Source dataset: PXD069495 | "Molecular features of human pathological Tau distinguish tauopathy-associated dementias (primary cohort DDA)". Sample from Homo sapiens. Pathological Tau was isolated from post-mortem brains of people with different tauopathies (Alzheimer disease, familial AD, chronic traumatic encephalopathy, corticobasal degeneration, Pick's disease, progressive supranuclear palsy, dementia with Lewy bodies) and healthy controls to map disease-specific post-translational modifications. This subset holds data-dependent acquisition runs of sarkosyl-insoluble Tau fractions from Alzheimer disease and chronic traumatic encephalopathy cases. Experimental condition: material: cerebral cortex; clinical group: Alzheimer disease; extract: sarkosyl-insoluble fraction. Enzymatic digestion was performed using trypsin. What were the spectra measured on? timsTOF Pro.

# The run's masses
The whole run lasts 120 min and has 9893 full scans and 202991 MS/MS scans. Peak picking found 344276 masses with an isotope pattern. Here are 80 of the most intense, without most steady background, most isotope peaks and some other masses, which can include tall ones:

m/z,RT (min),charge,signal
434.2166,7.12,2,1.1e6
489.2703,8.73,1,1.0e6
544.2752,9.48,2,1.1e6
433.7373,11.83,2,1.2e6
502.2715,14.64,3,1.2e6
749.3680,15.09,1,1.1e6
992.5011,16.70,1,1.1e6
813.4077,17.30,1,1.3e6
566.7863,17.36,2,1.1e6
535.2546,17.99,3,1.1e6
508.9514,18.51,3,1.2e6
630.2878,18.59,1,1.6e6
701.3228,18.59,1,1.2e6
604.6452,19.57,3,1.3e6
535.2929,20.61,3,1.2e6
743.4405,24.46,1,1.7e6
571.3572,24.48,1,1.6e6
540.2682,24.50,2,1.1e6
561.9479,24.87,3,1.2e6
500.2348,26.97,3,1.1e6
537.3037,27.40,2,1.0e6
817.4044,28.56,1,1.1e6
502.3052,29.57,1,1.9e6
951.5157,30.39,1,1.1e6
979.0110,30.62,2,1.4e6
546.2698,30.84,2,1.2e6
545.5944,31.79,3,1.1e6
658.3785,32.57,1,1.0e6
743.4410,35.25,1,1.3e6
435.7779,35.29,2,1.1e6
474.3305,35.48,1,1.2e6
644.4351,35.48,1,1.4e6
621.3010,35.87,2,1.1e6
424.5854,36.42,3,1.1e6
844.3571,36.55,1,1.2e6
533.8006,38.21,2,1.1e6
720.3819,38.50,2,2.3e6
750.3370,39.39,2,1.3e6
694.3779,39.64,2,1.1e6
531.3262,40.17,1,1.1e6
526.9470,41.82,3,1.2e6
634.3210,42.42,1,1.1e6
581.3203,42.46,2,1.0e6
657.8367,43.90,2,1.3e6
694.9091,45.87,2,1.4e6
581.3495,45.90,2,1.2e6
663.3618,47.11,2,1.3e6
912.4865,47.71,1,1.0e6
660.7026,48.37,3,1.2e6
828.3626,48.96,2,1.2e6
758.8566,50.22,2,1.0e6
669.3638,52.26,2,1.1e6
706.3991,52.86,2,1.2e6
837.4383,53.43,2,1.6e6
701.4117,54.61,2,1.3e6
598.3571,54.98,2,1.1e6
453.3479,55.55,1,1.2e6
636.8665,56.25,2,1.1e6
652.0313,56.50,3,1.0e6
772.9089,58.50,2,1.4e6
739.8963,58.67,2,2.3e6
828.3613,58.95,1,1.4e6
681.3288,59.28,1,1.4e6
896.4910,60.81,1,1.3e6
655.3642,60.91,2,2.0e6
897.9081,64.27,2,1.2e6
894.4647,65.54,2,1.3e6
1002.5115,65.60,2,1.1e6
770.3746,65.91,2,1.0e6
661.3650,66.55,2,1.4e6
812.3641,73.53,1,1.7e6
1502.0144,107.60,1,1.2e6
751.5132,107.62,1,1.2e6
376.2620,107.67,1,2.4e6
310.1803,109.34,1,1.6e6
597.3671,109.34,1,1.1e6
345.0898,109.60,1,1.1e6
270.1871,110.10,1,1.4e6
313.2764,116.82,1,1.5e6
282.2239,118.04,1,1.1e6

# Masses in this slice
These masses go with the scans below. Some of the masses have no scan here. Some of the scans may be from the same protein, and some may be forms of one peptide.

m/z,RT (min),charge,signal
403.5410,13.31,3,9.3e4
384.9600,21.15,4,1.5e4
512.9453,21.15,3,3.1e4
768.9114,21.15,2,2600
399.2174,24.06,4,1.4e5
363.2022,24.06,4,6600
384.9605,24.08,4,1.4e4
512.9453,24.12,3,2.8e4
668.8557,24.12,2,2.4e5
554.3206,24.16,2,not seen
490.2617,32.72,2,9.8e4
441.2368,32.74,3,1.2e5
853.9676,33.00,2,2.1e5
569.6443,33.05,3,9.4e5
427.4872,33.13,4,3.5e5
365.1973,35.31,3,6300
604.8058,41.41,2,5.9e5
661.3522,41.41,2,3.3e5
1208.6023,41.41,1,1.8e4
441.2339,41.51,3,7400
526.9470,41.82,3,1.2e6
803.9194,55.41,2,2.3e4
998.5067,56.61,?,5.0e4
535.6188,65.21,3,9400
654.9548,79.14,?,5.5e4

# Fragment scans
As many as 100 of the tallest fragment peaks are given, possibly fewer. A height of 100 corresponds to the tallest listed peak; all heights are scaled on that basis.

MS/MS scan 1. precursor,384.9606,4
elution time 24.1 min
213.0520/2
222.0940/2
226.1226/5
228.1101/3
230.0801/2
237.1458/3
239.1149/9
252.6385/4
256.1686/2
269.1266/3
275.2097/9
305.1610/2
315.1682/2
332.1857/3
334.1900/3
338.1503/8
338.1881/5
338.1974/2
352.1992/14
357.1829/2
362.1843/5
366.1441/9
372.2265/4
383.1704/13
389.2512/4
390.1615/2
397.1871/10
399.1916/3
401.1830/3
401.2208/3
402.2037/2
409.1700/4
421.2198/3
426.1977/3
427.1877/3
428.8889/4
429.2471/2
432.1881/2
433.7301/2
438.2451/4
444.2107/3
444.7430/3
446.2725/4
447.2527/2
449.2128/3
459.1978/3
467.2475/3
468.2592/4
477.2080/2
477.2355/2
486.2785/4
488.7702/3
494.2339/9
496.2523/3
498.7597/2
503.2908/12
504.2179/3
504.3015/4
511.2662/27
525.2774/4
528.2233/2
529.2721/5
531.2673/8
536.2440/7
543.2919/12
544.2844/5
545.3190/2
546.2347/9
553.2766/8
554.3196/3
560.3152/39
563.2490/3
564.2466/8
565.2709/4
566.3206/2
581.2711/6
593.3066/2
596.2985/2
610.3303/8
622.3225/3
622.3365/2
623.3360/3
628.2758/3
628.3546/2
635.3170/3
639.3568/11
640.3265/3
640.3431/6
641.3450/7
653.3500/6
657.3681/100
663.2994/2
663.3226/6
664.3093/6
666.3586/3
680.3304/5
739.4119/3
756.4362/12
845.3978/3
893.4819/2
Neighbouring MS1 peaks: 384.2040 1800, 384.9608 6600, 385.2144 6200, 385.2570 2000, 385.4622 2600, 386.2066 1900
Candidate: SLDNITHVPGGGNKK [very strong]
Source protein: Microtubule-associated protein tau (MAPT, P10636)
Assignments:
internal-PGGG: 269.1266
y_2: 275.2097
y_10^3: 332.1857
internal-HVP: 334.1900
internal-ITH: 352.1992
y_3-17: 372.2265
internal-PGGGN: 383.1704
y_3: 389.2512
y_4-17: 429.2471
internal-DNIT: 444.2107
y_4: 446.2725
y_9^2: 447.2527
y_10-18^2: 488.7702
y_5: 503.2908
internal-PGGGNK: 511.2662
y_6-17: 543.2919
y_11^2: 554.3196
y_6: 560.3152
y_7-17: 640.3431
y_7: 657.3681
y_8-17: 739.4119
y_8: 756.4362

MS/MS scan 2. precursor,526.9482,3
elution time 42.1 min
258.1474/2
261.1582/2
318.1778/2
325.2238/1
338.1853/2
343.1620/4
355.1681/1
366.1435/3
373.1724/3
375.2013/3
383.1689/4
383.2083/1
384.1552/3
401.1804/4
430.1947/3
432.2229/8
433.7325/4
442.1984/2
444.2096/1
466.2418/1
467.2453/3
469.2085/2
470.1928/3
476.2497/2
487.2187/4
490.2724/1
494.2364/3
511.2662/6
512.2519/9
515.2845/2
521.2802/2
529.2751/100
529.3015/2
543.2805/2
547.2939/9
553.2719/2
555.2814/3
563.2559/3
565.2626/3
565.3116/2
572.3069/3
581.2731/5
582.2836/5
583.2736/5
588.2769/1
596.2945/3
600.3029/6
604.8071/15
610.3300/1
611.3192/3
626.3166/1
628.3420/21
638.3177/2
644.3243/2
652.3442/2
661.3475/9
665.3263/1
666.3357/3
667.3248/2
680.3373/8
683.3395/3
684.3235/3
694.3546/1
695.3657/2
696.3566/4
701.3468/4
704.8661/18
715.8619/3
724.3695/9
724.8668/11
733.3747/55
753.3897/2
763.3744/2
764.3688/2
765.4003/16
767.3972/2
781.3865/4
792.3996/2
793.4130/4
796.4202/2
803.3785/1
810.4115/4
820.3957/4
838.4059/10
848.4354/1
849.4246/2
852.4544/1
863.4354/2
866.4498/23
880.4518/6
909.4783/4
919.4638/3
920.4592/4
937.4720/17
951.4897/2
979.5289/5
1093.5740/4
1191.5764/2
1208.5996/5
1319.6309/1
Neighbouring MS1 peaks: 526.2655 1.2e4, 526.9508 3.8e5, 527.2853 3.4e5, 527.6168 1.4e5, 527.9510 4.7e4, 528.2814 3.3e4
Candidate: IGSLDNITHVPGGGNK [very strong]
Source protein: Microtubule-associated protein tau (MAPT, P10636)
Assignments:
b_3: 258.1474
y_2: 261.1582
y_3: 318.1778
internal-THV: 338.1853
internal-LDN: 343.1620
internal-GSLD: 373.1724
y_4: 375.2013
internal-PGGGN: 383.1689
y_8^2: 383.2083
internal-SLDN: 430.1947
y_5: 432.2229
y_9^2: 433.7325
internal-DNIT: 444.2096
internal-NITH: 466.2418
b_9-18^2: 467.2453
b_9^2: 476.2497
y_10^2: 490.2724
y_6-17: 512.2519
prec-17^3: 521.2802
y_6: 529.2751
y_11^2: 547.2939
b_11-18^2: 565.3116
a_6: 572.3069
b_6-18: 582.2836
b_6-17: 583.2736
y_12-17^2: 596.2945
b_6: 600.3029
y_12^2: 604.8071
y_7-17: 611.3192
y_7: 628.3420
y_13-18^2: 652.3442
y_13^2: 661.3475
b_7-18: 695.3657
b_7-17: 696.3566
y_14^2: 704.8661
y_15-18^2: 724.3695
y_15-17^2: 724.8668
y_15^2: 733.3747
y_8: 765.4003
b_8-18: 796.4202
y_9-18: 848.4354
y_9-17: 849.4246
y_9: 866.4498
b_9: 951.4897
y_10: 979.5289
y_11: 1093.5740
y_12-17: 1191.5764
y_12: 1208.5996

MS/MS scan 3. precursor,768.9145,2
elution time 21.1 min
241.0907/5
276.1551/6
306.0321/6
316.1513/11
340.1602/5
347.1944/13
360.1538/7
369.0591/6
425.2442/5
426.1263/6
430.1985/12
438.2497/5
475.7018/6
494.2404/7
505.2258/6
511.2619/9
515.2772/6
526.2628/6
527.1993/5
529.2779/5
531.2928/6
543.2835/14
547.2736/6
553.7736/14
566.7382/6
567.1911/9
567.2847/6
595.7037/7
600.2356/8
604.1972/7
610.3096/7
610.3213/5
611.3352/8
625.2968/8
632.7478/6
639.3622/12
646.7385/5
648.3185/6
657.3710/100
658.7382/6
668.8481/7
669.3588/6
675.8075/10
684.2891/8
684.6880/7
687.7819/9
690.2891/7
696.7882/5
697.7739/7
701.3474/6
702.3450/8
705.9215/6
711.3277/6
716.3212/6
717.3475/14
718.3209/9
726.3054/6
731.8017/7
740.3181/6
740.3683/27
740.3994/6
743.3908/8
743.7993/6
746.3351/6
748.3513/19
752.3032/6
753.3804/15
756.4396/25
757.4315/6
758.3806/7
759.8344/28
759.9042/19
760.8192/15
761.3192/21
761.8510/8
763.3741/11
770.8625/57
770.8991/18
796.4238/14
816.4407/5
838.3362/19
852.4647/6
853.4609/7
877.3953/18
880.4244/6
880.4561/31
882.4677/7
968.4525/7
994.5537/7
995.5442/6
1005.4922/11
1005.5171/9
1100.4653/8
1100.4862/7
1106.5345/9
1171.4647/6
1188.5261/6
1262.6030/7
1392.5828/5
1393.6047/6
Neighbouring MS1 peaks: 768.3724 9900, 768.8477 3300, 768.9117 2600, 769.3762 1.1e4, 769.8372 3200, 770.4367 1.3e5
Candidate: SLDNITHVPGGGNKK [very strong]
Source protein: Microtubule-associated protein tau (MAPT, P10636)
Assignments:
b_3: 316.1513
b_4: 430.1985
internal-PGGGNK: 511.2619
b_5: 543.2835
y_12^2: 611.3352
y_7: 657.3710
y_13^2: 668.8481
y_8: 756.4396
prec-18^2: 759.9042
b_7-18: 763.3741
a_8: 852.4647
b_8: 880.4561
y_10: 994.5537
b_13: 1262.6030

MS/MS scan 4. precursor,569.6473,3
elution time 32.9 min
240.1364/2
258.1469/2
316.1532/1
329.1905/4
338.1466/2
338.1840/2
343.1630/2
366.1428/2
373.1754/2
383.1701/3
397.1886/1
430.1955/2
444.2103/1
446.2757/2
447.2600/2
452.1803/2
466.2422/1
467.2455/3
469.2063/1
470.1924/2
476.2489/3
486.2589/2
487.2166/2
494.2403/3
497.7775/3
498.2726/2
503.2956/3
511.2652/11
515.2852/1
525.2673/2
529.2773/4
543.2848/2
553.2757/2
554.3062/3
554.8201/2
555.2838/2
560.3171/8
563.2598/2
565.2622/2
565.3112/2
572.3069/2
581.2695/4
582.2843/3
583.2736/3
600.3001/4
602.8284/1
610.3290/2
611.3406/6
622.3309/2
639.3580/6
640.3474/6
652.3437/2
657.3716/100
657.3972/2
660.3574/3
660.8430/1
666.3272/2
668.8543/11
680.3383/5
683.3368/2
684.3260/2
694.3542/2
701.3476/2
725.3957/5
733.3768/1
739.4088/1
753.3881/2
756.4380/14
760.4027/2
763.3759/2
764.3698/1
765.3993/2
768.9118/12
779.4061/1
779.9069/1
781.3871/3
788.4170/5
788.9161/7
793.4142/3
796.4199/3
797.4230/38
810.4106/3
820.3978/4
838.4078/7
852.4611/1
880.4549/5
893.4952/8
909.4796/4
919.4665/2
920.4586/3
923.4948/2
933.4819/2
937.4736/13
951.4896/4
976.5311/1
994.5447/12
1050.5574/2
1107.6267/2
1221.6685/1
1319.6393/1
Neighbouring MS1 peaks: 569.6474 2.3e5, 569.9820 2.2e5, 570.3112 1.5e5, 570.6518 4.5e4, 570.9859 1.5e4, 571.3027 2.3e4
Relative to scan 2, this peptide measures about 128.10 Da heavier. The peaks in common include scan 2's b_3, b_6, b_9 and b_9^2. Moved by the same mass: scan 2's y_3 to 446.2757 (y_4 here), y_4 to 503.2956 (y_5 here), y_5 to 560.3171 (y_6 here), y_6 to 657.3716 (y_7 here), y_7 to 756.4380 (y_8 here).
Candidate: IGSLDNITHVPGGGNKK [very strong]
Source protein: Microtubule-associated protein tau (MAPT, P10636)
Assignments:
b_3-18: 240.1364
b_3: 258.1469
internal-SLD: 316.1532
y_7^2: 329.1905
internal-THV: 338.1840
internal-LDN: 343.1630
internal-GSLD: 373.1754
internal-PGGGN: 383.1701
internal-SLDN: 430.1955
internal-DNIT: 444.2103
y_4: 446.2757
y_9^2: 447.2600
internal-NITH: 466.2422
b_9-18^2: 467.2455
b_9^2: 476.2489
b_5: 486.2589
y_10^2: 497.7775
y_5: 503.2956
internal-PGGGNK: 511.2652
y_6-17: 543.2848
y_6: 560.3171
b_11-18^2: 565.3112
a_6: 572.3069
b_6-18: 582.2843
b_6-17: 583.2736
b_6: 600.3001
b_12^2: 602.8284
y_12^2: 611.3406
b_13-18^2: 622.3309
y_7-17: 640.3474
y_7: 657.3716
y_13^2: 668.8543
y_14^2: 725.3957
y_8-17: 739.4088
y_8: 756.4380
y_15-17^2: 760.4027
y_15^2: 768.9118
y_16-18^2: 788.4170
y_16-17^2: 788.9161
b_8-18: 796.4199
y_16^2: 797.4230
y_9: 893.4952
a_9: 923.4948
b_9-18: 933.4819
b_9: 951.4896
y_10-18: 976.5311
y_10: 994.5447
b_10: 1050.5574
y_11: 1107.6267
y_12: 1221.6685

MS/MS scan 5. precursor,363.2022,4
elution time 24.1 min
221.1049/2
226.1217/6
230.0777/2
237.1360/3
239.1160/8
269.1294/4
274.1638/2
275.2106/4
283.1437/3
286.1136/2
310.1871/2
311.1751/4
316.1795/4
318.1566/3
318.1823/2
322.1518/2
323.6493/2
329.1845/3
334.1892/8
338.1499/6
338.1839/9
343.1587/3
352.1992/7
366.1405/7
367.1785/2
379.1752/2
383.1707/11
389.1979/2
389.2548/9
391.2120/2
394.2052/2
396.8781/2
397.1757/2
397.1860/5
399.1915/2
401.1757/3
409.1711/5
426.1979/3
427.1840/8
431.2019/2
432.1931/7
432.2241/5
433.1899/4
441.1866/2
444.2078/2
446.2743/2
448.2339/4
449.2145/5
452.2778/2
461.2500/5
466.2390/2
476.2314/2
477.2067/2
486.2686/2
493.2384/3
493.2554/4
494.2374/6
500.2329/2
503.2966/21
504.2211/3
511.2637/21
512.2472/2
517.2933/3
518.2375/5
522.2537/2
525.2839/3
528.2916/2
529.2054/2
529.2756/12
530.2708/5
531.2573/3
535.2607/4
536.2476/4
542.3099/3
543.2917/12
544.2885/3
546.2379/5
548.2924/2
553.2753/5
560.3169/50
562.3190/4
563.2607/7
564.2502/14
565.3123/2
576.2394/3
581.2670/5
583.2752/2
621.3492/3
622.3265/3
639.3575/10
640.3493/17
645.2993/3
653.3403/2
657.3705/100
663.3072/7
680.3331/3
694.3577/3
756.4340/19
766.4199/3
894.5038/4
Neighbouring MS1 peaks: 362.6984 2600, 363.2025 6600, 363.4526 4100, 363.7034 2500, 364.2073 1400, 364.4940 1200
Against scan 1, this peptide measures about 87.03 Da lighter. Shared peaks include that scan's y_2, y_3, y_4, y_5, y_6, y_7 and y_8.
Candidate: LDNITHVPGGGNKK [very strong]
Source protein: Microtubule-associated protein tau (MAPT, P10636)
Assignments:
internal-TH-18: 221.1049
internal-DN: 230.0777
internal-HV: 237.1360
internal-TH: 239.1160
y_2: 275.2106
internal-GGGN: 286.1136
internal-VPGG: 311.1751
y_7^2: 329.1845
internal-HVP: 334.1892
internal-THV: 338.1839
b_3: 343.1587
internal-ITH: 352.1992
internal-PGGGN: 383.1707
y_3: 389.2548
internal-HVPG: 391.2120
internal-DNIT: 444.2078
y_4: 446.2743
y_5-17: 486.2686
y_5: 503.2966
internal-PGGGNK: 511.2637
y_6-17: 543.2917
y_6: 560.3169
y_7-17: 640.3493
y_7: 657.3705
b_6: 694.3577
y_8: 756.4340

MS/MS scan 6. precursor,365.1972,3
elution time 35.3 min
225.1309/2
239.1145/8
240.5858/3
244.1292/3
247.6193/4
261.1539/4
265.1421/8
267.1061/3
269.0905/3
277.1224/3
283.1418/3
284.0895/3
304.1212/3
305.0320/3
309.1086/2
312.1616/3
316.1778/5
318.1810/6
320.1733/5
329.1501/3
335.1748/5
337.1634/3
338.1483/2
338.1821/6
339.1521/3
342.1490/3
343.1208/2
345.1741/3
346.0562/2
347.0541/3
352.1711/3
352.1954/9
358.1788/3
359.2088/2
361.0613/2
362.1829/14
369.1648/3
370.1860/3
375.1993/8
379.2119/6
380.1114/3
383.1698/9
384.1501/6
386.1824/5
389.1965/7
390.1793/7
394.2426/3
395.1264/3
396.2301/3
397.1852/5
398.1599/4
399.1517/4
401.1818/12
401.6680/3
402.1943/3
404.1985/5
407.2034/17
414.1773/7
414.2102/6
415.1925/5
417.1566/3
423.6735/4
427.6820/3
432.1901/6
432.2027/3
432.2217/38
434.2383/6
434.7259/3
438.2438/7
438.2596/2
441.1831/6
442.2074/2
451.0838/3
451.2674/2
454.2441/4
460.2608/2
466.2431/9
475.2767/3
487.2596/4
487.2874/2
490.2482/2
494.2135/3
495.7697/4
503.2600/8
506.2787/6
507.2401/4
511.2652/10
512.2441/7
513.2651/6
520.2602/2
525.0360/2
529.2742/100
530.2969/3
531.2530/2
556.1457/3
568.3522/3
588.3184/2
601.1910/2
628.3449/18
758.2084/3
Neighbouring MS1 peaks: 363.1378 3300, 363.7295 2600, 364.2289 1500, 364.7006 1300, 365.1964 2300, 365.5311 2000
Against scan 2, the neutral mass is about 485.25 Da lighter. The peaks in common include scan 2's y_2, y_3, y_4, y_5, y_6 and y_7. Moved by the same mass: that scan's b_9 to 466.2431 (b_4 here).
Candidate: NITHVPGGGNK [very strong]
Source protein: Microtubule-associated protein tau (MAPT, P10636)
Assignments:
y_2-17: 244.1292
y_2: 261.1539
y_6^2: 265.1421
b_3-17: 312.1616
y_3: 318.1810
internal-THV-18: 320.1733
internal-THV: 338.1821
y_4-17: 358.1788
y_4: 375.1993
internal-PGGGN: 383.1698
y_5-17: 415.1925
y_5: 432.2217
internal-ITHV: 451.2674
b_4: 466.2431
y_6-17: 512.2441
y_6: 529.2742
y_7: 628.3449

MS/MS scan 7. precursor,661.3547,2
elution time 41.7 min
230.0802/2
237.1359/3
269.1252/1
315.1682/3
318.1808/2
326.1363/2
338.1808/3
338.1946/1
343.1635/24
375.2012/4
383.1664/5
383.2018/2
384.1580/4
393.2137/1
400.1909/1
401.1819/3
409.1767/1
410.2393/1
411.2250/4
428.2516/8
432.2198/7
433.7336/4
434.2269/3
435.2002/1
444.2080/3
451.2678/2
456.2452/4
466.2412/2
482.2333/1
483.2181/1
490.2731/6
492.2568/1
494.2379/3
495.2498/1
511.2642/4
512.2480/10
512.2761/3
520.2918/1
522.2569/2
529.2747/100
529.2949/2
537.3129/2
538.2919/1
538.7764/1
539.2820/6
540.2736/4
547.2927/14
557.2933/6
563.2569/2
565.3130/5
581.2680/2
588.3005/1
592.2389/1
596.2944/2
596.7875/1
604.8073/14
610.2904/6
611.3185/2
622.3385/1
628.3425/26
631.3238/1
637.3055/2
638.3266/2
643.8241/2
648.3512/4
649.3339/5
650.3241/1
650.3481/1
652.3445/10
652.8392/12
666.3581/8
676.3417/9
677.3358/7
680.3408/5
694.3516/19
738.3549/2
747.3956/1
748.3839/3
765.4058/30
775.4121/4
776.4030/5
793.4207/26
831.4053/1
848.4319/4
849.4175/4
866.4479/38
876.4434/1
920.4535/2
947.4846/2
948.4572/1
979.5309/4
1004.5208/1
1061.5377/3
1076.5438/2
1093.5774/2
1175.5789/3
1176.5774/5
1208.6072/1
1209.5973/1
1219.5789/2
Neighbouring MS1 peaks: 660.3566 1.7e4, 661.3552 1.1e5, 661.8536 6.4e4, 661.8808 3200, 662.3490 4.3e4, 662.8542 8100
Relative to scan 5, this peptide measures about 128.08 Da lighter. Shared peaks include that scan's b_3 and b_6. Moved by the same mass: that scan's y_4 to 318.1808 (y_3 here), y_7 to 529.2747 (y_6 here), y_8 to 628.3425 (y_7 here).
Candidate: LDNITHVPGGGNK [very strong]
Source protein: Microtubule-associated protein tau (MAPT, P10636)
Assignments:
internal-HV: 237.1359
internal-PGGG: 269.1252
a_3: 315.1682
y_3: 318.1808
b_3-17: 326.1363
internal-THV: 338.1808
b_3: 343.1635
y_4: 375.2012
internal-PGGGN: 383.1664
y_8^2: 383.2018
a_4: 428.2516
y_5: 432.2198
y_9^2: 433.7336
internal-DNIT: 444.2080
internal-ITHV: 451.2678
b_4: 456.2452
internal-NITH: 466.2412
y_10^2: 490.2731
y_6-17: 512.2480
y_6: 529.2747
y_11-18^2: 538.2919
y_11-17^2: 538.7764
b_5-18: 539.2820
b_5-17: 540.2736
y_11^2: 547.2927
b_5: 557.2933
b_12^2: 588.3005
y_12-17^2: 596.2944
y_12^2: 604.8073
y_7-17: 611.3185
y_7: 628.3425
prec-18^2: 652.3445
prec-17^2: 652.8392
a_6: 666.3581
b_6-18: 676.3417
b_6-17: 677.3358
b_6: 694.3516
y_8-17: 748.3839
y_8: 765.4058
b_7-18: 775.4121
b_7-17: 776.4030
b_7: 793.4207
y_9-18: 848.4319
y_9-17: 849.4175
y_9: 866.4479
b_9: 947.4846
y_10: 979.5309
b_10: 1004.5208
b_11: 1061.5377
y_11-17: 1076.5438
y_11: 1093.5774
b_12: 1175.5789
y_12: 1208.6072

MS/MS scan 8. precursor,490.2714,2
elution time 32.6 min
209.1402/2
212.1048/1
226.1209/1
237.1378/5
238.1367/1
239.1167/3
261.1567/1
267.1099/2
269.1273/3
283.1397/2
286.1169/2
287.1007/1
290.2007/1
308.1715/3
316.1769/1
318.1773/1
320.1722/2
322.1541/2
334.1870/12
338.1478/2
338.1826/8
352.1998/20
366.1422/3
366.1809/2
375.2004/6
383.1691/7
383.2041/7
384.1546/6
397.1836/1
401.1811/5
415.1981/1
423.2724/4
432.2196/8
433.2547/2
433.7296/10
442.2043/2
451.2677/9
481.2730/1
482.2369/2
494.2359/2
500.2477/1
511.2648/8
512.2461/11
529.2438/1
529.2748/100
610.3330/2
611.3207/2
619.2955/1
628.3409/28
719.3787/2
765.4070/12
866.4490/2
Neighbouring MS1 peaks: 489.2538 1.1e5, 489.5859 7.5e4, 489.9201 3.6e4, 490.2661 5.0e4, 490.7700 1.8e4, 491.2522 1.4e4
Against scan 6, the neutral mass is about 114.04 Da lighter. Shared peaks include that scan's y_2, y_3, y_4, y_5, y_6 and y_7. Shifted by that mass: that scan's b_4 to 352.1998 (b_3 here).
Candidate: ITHVPGGGNK [very strong]
Source protein: Microtubule-associated protein tau (MAPT, P10636)
Assignments:
internal-PGG: 212.1048
internal-TH: 239.1167
y_2: 261.1567
internal-PGGG: 269.1273
internal-GGGN: 286.1169
y_3: 318.1773
internal-THV-18: 320.1722
b_3-18: 334.1870
internal-THV: 338.1826
b_3: 352.1998
y_4: 375.2004
internal-PGGGN: 383.1691
y_8^2: 383.2041
y_5-17: 415.1981
a_4: 423.2724
y_5: 432.2196
b_4-18: 433.2547
y_9^2: 433.7296
b_4: 451.2677
prec-18^2: 481.2730
y_6-17: 512.2461
y_6: 529.2748
y_7-17: 611.3207
y_7: 628.3409
b_8: 719.3787
y_8: 765.4070
y_9: 866.4490

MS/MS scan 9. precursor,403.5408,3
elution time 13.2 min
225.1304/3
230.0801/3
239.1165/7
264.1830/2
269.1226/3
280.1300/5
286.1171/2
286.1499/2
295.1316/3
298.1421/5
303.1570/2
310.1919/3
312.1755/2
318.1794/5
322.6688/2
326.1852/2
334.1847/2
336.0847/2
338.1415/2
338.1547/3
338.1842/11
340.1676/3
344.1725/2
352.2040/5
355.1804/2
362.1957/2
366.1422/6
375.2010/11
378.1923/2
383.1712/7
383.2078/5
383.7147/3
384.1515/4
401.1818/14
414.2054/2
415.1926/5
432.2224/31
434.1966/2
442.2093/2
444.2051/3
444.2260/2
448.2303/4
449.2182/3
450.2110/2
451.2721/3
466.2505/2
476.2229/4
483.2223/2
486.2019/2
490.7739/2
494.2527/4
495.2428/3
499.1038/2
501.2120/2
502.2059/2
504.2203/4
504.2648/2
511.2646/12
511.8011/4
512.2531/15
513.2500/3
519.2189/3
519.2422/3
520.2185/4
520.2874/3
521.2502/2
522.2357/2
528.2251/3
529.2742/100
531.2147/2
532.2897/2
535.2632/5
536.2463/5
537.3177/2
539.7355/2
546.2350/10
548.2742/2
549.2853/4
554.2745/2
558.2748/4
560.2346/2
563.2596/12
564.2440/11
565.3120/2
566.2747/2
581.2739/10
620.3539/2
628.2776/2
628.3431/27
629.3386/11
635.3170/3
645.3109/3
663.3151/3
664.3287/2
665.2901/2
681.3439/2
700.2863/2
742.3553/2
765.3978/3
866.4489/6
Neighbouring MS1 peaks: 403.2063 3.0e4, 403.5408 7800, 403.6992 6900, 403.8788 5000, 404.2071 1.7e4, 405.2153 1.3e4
Relative to scan 7, the neutral mass is about 113.09 Da lighter. Recurring here: that scan's y_3, y_4, y_5, y_6, y_7, y_8, y_8^2 and y_9. Moved by the same mass: scan 7's b_5 to 444.2051 (b_4 here).
Candidate: DNITHVPGGGNK [very strong]
Source protein: Microtubule-associated protein tau (MAPT, P10636)
Assignments:
b_2: 230.0801
internal-TH: 239.1165
internal-GGGN: 286.1171
y_3: 318.1794
internal-THV: 338.1842
y_4: 375.2010
internal-PGGGN: 383.1712
y_8^2: 383.2078
y_5-17: 415.1926
y_5: 432.2224
b_4: 444.2051
internal-ITHV: 451.2721
y_6-17: 512.2531
y_6: 529.2742
b_5-18: 563.2596
b_5-17: 564.2440
b_5: 581.2739
y_7: 628.3431
b_6-17: 663.3151
y_8: 765.3978
y_9: 866.4489

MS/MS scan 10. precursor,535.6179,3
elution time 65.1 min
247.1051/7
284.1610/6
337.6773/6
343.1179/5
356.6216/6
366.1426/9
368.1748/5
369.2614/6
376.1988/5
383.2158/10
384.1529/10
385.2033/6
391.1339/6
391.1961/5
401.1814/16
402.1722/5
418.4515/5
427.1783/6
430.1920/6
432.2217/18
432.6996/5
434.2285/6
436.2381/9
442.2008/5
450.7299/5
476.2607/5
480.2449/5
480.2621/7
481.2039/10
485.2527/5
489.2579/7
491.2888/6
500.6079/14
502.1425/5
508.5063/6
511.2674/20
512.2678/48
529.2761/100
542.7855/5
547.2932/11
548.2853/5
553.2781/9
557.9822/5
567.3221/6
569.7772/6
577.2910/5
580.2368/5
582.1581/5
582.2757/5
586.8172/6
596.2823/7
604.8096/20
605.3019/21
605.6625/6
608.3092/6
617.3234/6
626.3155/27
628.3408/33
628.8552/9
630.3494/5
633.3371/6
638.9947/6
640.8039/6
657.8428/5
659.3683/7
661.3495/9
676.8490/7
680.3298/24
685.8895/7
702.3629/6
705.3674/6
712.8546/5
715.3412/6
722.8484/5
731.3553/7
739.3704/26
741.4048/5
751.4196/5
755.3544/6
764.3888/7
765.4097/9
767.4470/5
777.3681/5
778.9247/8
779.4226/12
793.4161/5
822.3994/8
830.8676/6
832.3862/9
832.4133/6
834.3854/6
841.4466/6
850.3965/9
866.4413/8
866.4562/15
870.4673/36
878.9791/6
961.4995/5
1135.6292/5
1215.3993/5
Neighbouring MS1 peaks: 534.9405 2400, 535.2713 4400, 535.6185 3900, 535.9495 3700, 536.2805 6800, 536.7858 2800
Against scan 2, this peptide measures about 26.01 Da heavier. The peaks in common include that scan's y_5, y_6, y_7, y_8, y_9, y_11^2, y_12^2 and y_13^2. Moved by the same mass, divided by the ion's charge: that scan's b_3 to 284.1610, b_6 to 626.3155, b_9^2 to 489.2579.
Candidate: (+26.02)-IGSLDNITHVPGGGNK [strong]
Source protein: Microtubule-associated protein tau (MAPT, P10636)
Assignments:
b_3: 284.1610
internal-SLDN: 430.1920
y_5: 432.2217
b_9^2: 489.2579
b_5: 512.2678
y_6: 529.2761
y_11^2: 547.2932
y_12^2: 604.8096
b_6-18: 608.3092
b_6: 626.3155
y_7: 628.3408
y_13^2: 661.3495
y_8: 765.4097
y_9: 866.4413

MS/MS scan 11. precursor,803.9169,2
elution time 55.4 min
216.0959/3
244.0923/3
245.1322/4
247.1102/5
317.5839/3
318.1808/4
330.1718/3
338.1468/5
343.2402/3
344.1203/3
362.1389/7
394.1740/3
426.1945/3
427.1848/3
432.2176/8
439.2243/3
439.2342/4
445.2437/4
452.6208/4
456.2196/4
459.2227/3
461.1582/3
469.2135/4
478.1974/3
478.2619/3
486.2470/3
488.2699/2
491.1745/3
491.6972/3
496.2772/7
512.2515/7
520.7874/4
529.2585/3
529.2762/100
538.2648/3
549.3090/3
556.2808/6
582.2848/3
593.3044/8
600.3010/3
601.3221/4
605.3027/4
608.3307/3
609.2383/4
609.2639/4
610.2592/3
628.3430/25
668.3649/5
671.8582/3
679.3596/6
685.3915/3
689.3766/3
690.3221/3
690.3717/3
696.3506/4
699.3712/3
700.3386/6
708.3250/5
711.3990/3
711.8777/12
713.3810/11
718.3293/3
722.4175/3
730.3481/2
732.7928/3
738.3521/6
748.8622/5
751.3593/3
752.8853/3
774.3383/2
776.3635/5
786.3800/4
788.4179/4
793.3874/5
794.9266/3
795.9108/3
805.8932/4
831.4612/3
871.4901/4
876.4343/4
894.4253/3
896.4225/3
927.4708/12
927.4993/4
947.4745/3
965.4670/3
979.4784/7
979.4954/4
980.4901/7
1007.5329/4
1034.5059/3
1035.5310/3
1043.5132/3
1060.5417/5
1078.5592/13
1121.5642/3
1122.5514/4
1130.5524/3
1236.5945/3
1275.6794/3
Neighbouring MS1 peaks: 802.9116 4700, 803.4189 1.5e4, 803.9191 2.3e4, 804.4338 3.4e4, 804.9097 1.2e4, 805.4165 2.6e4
Against scan 2, this peptide measures about 28.00 Da heavier. Shared peaks include that scan's b_6, y_3, y_5, y_6 and y_7. Shifted by that mass: that scan's b_9 to 979.4784, y_10 to 1007.5329, y_11 to 1121.5642, y_12 to 1236.5945.
Candidate: IGSLDNIT(+27.99)HVPGGGNK [moderate]
Source protein: Microtubule-associated protein tau (MAPT, P10636), if the peptide is right
Assignments:
y_3: 318.1808
y_5: 432.2176
b_5: 486.2470
y_6-17: 512.2515
y_6: 529.2762
b_6-18: 582.2848
b_6: 600.3010
y_7: 628.3430
a_7: 685.3915
b_7-17: 696.3506
b_7: 713.3810
y_15-18^2: 738.3521
y_9-18: 876.4343
y_9: 894.4253
b_9: 979.4784
b_9 13C: 980.4901
y_10: 1007.5329
b_10-18: 1060.5417
b_10: 1078.5592
y_11: 1121.5642
y_12: 1236.5945

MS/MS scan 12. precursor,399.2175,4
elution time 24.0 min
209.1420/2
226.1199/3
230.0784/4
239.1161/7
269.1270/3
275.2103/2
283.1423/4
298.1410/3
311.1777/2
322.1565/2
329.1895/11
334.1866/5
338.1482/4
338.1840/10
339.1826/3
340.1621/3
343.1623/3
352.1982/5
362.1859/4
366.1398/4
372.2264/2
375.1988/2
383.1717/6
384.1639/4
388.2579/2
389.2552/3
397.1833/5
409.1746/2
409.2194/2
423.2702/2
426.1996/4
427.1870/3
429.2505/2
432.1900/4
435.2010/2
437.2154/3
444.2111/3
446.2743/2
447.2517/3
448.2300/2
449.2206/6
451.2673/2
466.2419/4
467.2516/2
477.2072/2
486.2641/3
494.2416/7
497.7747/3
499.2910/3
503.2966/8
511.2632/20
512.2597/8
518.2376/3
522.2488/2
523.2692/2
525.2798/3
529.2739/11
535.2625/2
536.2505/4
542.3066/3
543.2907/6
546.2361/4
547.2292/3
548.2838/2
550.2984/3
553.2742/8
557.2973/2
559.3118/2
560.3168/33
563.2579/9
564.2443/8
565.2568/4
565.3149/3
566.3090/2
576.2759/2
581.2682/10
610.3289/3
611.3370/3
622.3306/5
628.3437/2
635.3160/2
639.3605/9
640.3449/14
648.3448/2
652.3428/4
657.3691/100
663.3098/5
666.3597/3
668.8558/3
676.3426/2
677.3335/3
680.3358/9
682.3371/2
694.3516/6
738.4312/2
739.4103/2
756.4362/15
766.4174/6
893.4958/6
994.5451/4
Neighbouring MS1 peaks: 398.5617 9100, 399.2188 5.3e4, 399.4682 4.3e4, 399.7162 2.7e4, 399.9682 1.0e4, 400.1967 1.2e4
Against scan 3, this peptide measures about 57.03 Da heavier. The peaks in common include scan 3's y_7, y_8, y_10, y_12^2 and y_13^2.
Candidate: GSLDNITHVPGGGNKK [very strong]
Source protein: Microtubule-associated protein tau (MAPT, P10636)
Assignments:
internal-DN: 230.0784
internal-TH: 239.1161
internal-PGGG: 269.1270
y_2: 275.2103
y_7^2: 329.1895
internal-HVP: 334.1866
internal-THV: 338.1840
internal-LDN: 343.1623
internal-ITH: 352.1982
y_3-17: 372.2264
y_3: 389.2552
y_4-17: 429.2505
internal-DNIT: 444.2111
y_4: 446.2743
y_9^2: 447.2517
internal-ITHV: 451.2673
internal-NITH: 466.2419
y_5-17: 486.2641
y_10^2: 497.7747
y_5: 503.2966
internal-PGGGNK: 511.2632
y_6-17: 543.2907
y_6: 560.3168
y_12^2: 611.3370
y_7-17: 640.3449
y_7: 657.3691
y_13^2: 668.8558
y_8-17: 739.4103
y_8: 756.4362
y_9: 893.4958
y_10: 994.5451

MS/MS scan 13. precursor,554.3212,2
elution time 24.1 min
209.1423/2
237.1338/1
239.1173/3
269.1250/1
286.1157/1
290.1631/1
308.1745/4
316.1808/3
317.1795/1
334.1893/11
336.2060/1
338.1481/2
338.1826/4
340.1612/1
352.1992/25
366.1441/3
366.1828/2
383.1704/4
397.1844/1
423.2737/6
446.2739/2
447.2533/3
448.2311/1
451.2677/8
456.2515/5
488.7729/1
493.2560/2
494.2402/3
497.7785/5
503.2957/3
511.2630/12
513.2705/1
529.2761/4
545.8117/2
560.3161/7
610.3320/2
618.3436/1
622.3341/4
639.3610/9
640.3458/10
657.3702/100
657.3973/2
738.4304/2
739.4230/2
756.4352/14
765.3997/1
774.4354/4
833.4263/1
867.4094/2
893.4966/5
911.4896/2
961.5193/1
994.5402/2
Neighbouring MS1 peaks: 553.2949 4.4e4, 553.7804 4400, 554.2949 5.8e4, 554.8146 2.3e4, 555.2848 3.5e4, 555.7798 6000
Relative to scan 8, the neutral mass is about 128.10 Da heavier. The peaks in common include that scan's b_3 and b_4. Moved by the same mass: scan 8's y_3 to 446.2739 (y_4 here), y_4 to 503.2957 (y_5 here), y_5 to 560.3161 (y_6 here), y_6 to 657.3702 (y_7 here), y_7 to 756.4352 (y_8 here).
Candidate: ITHVPGGGNKK [very strong]
Source protein: Microtubule-associated protein tau (MAPT, P10636)
Assignments:
internal-HV-28: 209.1423
internal-HV: 237.1338
internal-PGGG: 269.1250
internal-GGGN: 286.1157
b_3-18: 334.1893
internal-THV: 338.1826
b_3: 352.1992
internal-PGGGN: 383.1704
a_4: 423.2737
y_4: 446.2739
y_9^2: 447.2533
b_4: 451.2677
y_10-18^2: 488.7729
y_10^2: 497.7785
y_5: 503.2957
internal-PGGGNK: 511.2630
y_6: 560.3161
y_7-17: 640.3458
y_7: 657.3702
y_8: 756.4352
b_9: 833.4263
y_9: 893.4966
b_10: 961.5193
y_10: 994.5402

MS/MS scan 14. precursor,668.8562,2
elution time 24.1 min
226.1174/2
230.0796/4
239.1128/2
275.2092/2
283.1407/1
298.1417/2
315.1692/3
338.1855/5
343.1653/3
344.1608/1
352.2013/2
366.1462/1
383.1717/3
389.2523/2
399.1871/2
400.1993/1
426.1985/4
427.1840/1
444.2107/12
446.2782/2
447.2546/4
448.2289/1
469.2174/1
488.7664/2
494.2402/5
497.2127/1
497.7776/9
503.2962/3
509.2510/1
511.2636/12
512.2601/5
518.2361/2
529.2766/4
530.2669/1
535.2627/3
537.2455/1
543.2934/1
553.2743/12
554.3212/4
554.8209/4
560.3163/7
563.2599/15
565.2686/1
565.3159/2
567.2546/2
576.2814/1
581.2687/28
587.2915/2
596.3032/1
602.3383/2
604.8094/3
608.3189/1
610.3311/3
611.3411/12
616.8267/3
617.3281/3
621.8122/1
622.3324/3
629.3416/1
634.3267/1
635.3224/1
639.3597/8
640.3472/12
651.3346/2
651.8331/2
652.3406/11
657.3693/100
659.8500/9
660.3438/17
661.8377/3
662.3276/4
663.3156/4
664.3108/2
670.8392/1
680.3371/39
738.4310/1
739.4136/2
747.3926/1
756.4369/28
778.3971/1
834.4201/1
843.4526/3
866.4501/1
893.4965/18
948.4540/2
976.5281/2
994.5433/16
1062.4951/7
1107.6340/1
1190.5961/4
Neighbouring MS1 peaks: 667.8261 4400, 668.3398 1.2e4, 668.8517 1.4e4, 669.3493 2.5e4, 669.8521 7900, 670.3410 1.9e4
Against scan 5, this peptide measures about 113.08 Da lighter. Shared peaks include that scan's y_2, y_3, y_4, y_5, y_6, y_7 and y_8. Moved by the same mass: scan 5's b_3 to 230.0796 (b_2 here), b_6 to 581.2687 (b_5 here).
Candidate: DNITHVPGGGNKK [very strong]
Source protein: Microtubule-associated protein tau (MAPT, P10636)
Assignments:
b_2: 230.0796
internal-TH: 239.1128
y_2: 275.2092
a_3: 315.1692
internal-THV: 338.1855
b_3: 343.1653
internal-ITH: 352.2013
internal-PGGGN: 383.1717
y_3: 389.2523
b_4-18: 426.1985
b_4-17: 427.1840
b_4: 444.2107
y_4: 446.2782
y_9^2: 447.2546
y_10-18^2: 488.7664
y_10^2: 497.7776
y_5: 503.2962
internal-PGGGNK: 511.2636
y_6-17: 543.2934
a_5: 553.2743
y_11^2: 554.3212
y_11^2 13C: 554.8209
y_6: 560.3163
b_5-18: 563.2599
b_5: 581.2687
b_12-17^2: 587.2915
y_12-18^2: 602.3383
y_12^2: 611.3411
y_7-17: 640.3472
a_6: 652.3406
y_7: 657.3693
prec-18^2: 659.8500
prec-17^2: 660.3438
b_6-18: 662.3276
b_6-17: 663.3156
b_6: 680.3371
y_8-17: 739.4136
y_8: 756.4369
b_8: 834.4201
y_9: 893.4965
b_10: 948.4540
y_10-18: 976.5281
y_10: 994.5433
b_11: 1062.4951
y_11: 1107.6340
b_12: 1190.5961

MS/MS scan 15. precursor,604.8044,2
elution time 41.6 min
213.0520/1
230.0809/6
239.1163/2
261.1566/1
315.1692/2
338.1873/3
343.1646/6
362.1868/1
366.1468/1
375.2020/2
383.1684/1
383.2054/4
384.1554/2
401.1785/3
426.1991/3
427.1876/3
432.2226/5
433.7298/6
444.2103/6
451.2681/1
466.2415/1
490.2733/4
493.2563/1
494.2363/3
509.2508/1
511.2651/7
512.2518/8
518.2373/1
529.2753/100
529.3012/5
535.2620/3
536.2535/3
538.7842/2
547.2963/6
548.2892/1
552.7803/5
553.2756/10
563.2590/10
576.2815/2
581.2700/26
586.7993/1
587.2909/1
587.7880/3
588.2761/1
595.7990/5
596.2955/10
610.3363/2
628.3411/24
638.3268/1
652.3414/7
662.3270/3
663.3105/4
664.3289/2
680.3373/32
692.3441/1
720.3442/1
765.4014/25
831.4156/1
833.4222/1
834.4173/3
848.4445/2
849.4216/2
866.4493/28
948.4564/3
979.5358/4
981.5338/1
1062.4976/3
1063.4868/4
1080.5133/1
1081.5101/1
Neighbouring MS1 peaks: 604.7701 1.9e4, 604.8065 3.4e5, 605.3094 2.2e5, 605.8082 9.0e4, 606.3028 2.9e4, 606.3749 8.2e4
The same neutral mass as scan 9, at another charge, but 28 min later. Shared peaks include that scan's b_5, y_4, y_5, y_6, y_7, y_8, y_8^2 and y_9.
Candidate: DNITHVPGGGNK [very strong]
Source protein: Microtubule-associated protein tau (MAPT, P10636)
Assignments:
b_2-17: 213.0520
b_2: 230.0809
internal-TH: 239.1163
y_2: 261.1566
a_3: 315.1692
b_3: 343.1646
y_4: 375.2020
internal-PGGGN: 383.1684
y_8^2: 383.2054
b_4-18: 426.1991
b_4-17: 427.1876
y_5: 432.2226
y_9^2: 433.7298
b_4: 444.2103
internal-ITHV: 451.2681
internal-NITH: 466.2415
y_10^2: 490.2733
y_6-17: 512.2518
y_6: 529.2753
y_11-17^2: 538.7842
y_11^2: 547.2963
a_5: 553.2756
b_5-18: 563.2590
b_5: 581.2700
prec-18^2: 595.7990
prec-17^2: 596.2955
y_7: 628.3411
a_6: 652.3414
b_6-18: 662.3270
b_6-17: 663.3105
b_6: 680.3373
y_8: 765.4014
b_8: 834.4173
y_9-18: 848.4445
y_9-17: 849.4216
y_9: 866.4493
b_10: 948.4564
y_10: 979.5358
b_11: 1062.4976

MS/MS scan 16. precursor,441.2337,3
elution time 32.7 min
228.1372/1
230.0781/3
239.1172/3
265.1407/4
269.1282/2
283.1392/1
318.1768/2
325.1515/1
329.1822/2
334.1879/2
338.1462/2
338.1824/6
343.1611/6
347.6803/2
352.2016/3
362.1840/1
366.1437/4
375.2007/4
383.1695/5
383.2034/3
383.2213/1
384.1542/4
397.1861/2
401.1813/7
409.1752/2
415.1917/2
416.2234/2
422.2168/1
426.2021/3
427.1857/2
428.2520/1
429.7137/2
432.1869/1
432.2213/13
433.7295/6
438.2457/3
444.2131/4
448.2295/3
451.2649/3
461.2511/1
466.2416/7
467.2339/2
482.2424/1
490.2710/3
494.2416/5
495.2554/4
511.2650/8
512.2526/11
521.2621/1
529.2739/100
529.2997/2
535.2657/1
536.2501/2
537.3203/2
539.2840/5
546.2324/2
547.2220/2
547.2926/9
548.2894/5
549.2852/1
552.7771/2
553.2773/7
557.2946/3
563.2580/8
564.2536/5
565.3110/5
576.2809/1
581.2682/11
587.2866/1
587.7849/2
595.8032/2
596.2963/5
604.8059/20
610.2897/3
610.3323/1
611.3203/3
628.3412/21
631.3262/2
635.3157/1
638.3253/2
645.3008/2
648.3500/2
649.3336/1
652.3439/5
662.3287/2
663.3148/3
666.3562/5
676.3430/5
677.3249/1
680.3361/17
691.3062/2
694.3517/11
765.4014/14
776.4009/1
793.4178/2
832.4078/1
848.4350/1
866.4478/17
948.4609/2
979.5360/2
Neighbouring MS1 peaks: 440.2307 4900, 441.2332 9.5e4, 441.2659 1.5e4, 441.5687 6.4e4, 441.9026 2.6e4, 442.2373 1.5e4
Same neutral mass as scan 7, at another charge, but 9 min earlier. The peaks in common include scan 7's y_8, y_8^2, y_9, y_9^2, y_10, y_10^2, y_11^2 and y_12^2.
Candidate: LDNITHVPGGGNK [very strong]
Source protein: Microtubule-associated protein tau (MAPT, P10636)
Assignments:
internal-DN: 230.0781
y_6^2: 265.1407
y_3: 318.1768
b_3-18: 325.1515
internal-NIT: 329.1822
internal-HVP: 334.1879
internal-THV: 338.1824
b_3: 343.1611
b_6^2: 347.6803
internal-ITH: 352.2016
y_4: 375.2007
internal-PGGGN: 383.1695
y_8^2: 383.2034
y_5-17: 415.1917
y_5: 432.2213
y_9^2: 433.7295
internal-DNIT: 444.2131
internal-ITHV: 451.2649
internal-NITH: 466.2416
y_10^2: 490.2710
y_6-17: 512.2526
y_6: 529.2739
a_5: 529.2997
b_5-18: 539.2840
y_11^2: 547.2926
b_5: 557.2946
y_12-18^2: 595.8032
y_12-17^2: 596.2963
y_12^2: 604.8059
y_7-17: 611.3203
y_7: 628.3412
a_6: 666.3562
b_6-18: 676.3430
b_6-17: 677.3249
b_6: 694.3517
y_8: 765.4014
b_7-17: 776.4009
b_7: 793.4178
y_9-18: 848.4350
y_9: 866.4478
y_10: 979.5360

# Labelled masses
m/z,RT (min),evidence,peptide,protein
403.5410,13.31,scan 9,DNITHVPGGGNK,MAPT
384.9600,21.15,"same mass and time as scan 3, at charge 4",SLDNITHVPGGGNKK,MAPT
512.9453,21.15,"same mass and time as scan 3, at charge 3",SLDNITHVPGGGNKK,MAPT
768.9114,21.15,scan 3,SLDNITHVPGGGNKK,MAPT
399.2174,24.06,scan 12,GSLDNITHVPGGGNKK,MAPT
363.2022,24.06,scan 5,LDNITHVPGGGNKK,MAPT
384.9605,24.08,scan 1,SLDNITHVPGGGNKK,MAPT
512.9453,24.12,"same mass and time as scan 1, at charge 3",SLDNITHVPGGGNKK,MAPT
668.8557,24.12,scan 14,DNITHVPGGGNKK,MAPT
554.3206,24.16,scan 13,ITHVPGGGNKK,MAPT
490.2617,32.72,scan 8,ITHVPGGGNK,MAPT
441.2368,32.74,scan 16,LDNITHVPGGGNK,MAPT
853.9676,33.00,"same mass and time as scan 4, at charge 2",IGSLDNITHVPGGGNKK,MAPT
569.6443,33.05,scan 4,IGSLDNITHVPGGGNKK,MAPT
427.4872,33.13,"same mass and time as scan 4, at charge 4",IGSLDNITHVPGGGNKK,MAPT
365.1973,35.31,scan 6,NITHVPGGGNK,MAPT
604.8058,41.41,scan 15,DNITHVPGGGNK,MAPT
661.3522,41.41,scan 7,LDNITHVPGGGNK,MAPT
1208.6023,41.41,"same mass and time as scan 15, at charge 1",DNITHVPGGGNK,MAPT
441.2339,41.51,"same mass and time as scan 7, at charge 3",LDNITHVPGGGNK,MAPT
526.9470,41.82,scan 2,IGSLDNITHVPGGGNK,MAPT
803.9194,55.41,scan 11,IGSLDNIT(+27.99)HVPGGGNK (uncertain),"MAPT, if the peptide is right"
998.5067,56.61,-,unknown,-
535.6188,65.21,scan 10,(+26.02)-IGSLDNITHVPGGGNK,MAPT
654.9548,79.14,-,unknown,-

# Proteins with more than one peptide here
- Scans 1, 2, 3, 4, 5, 6, 7, 8, 9, 10, 12, 13, 14, 15 and 16: 11 peptides of Microtubule-associated protein tau (MAPT, P10636). These scans cover residues 671-687 of its 758 residues. Scan 11 may belong here too.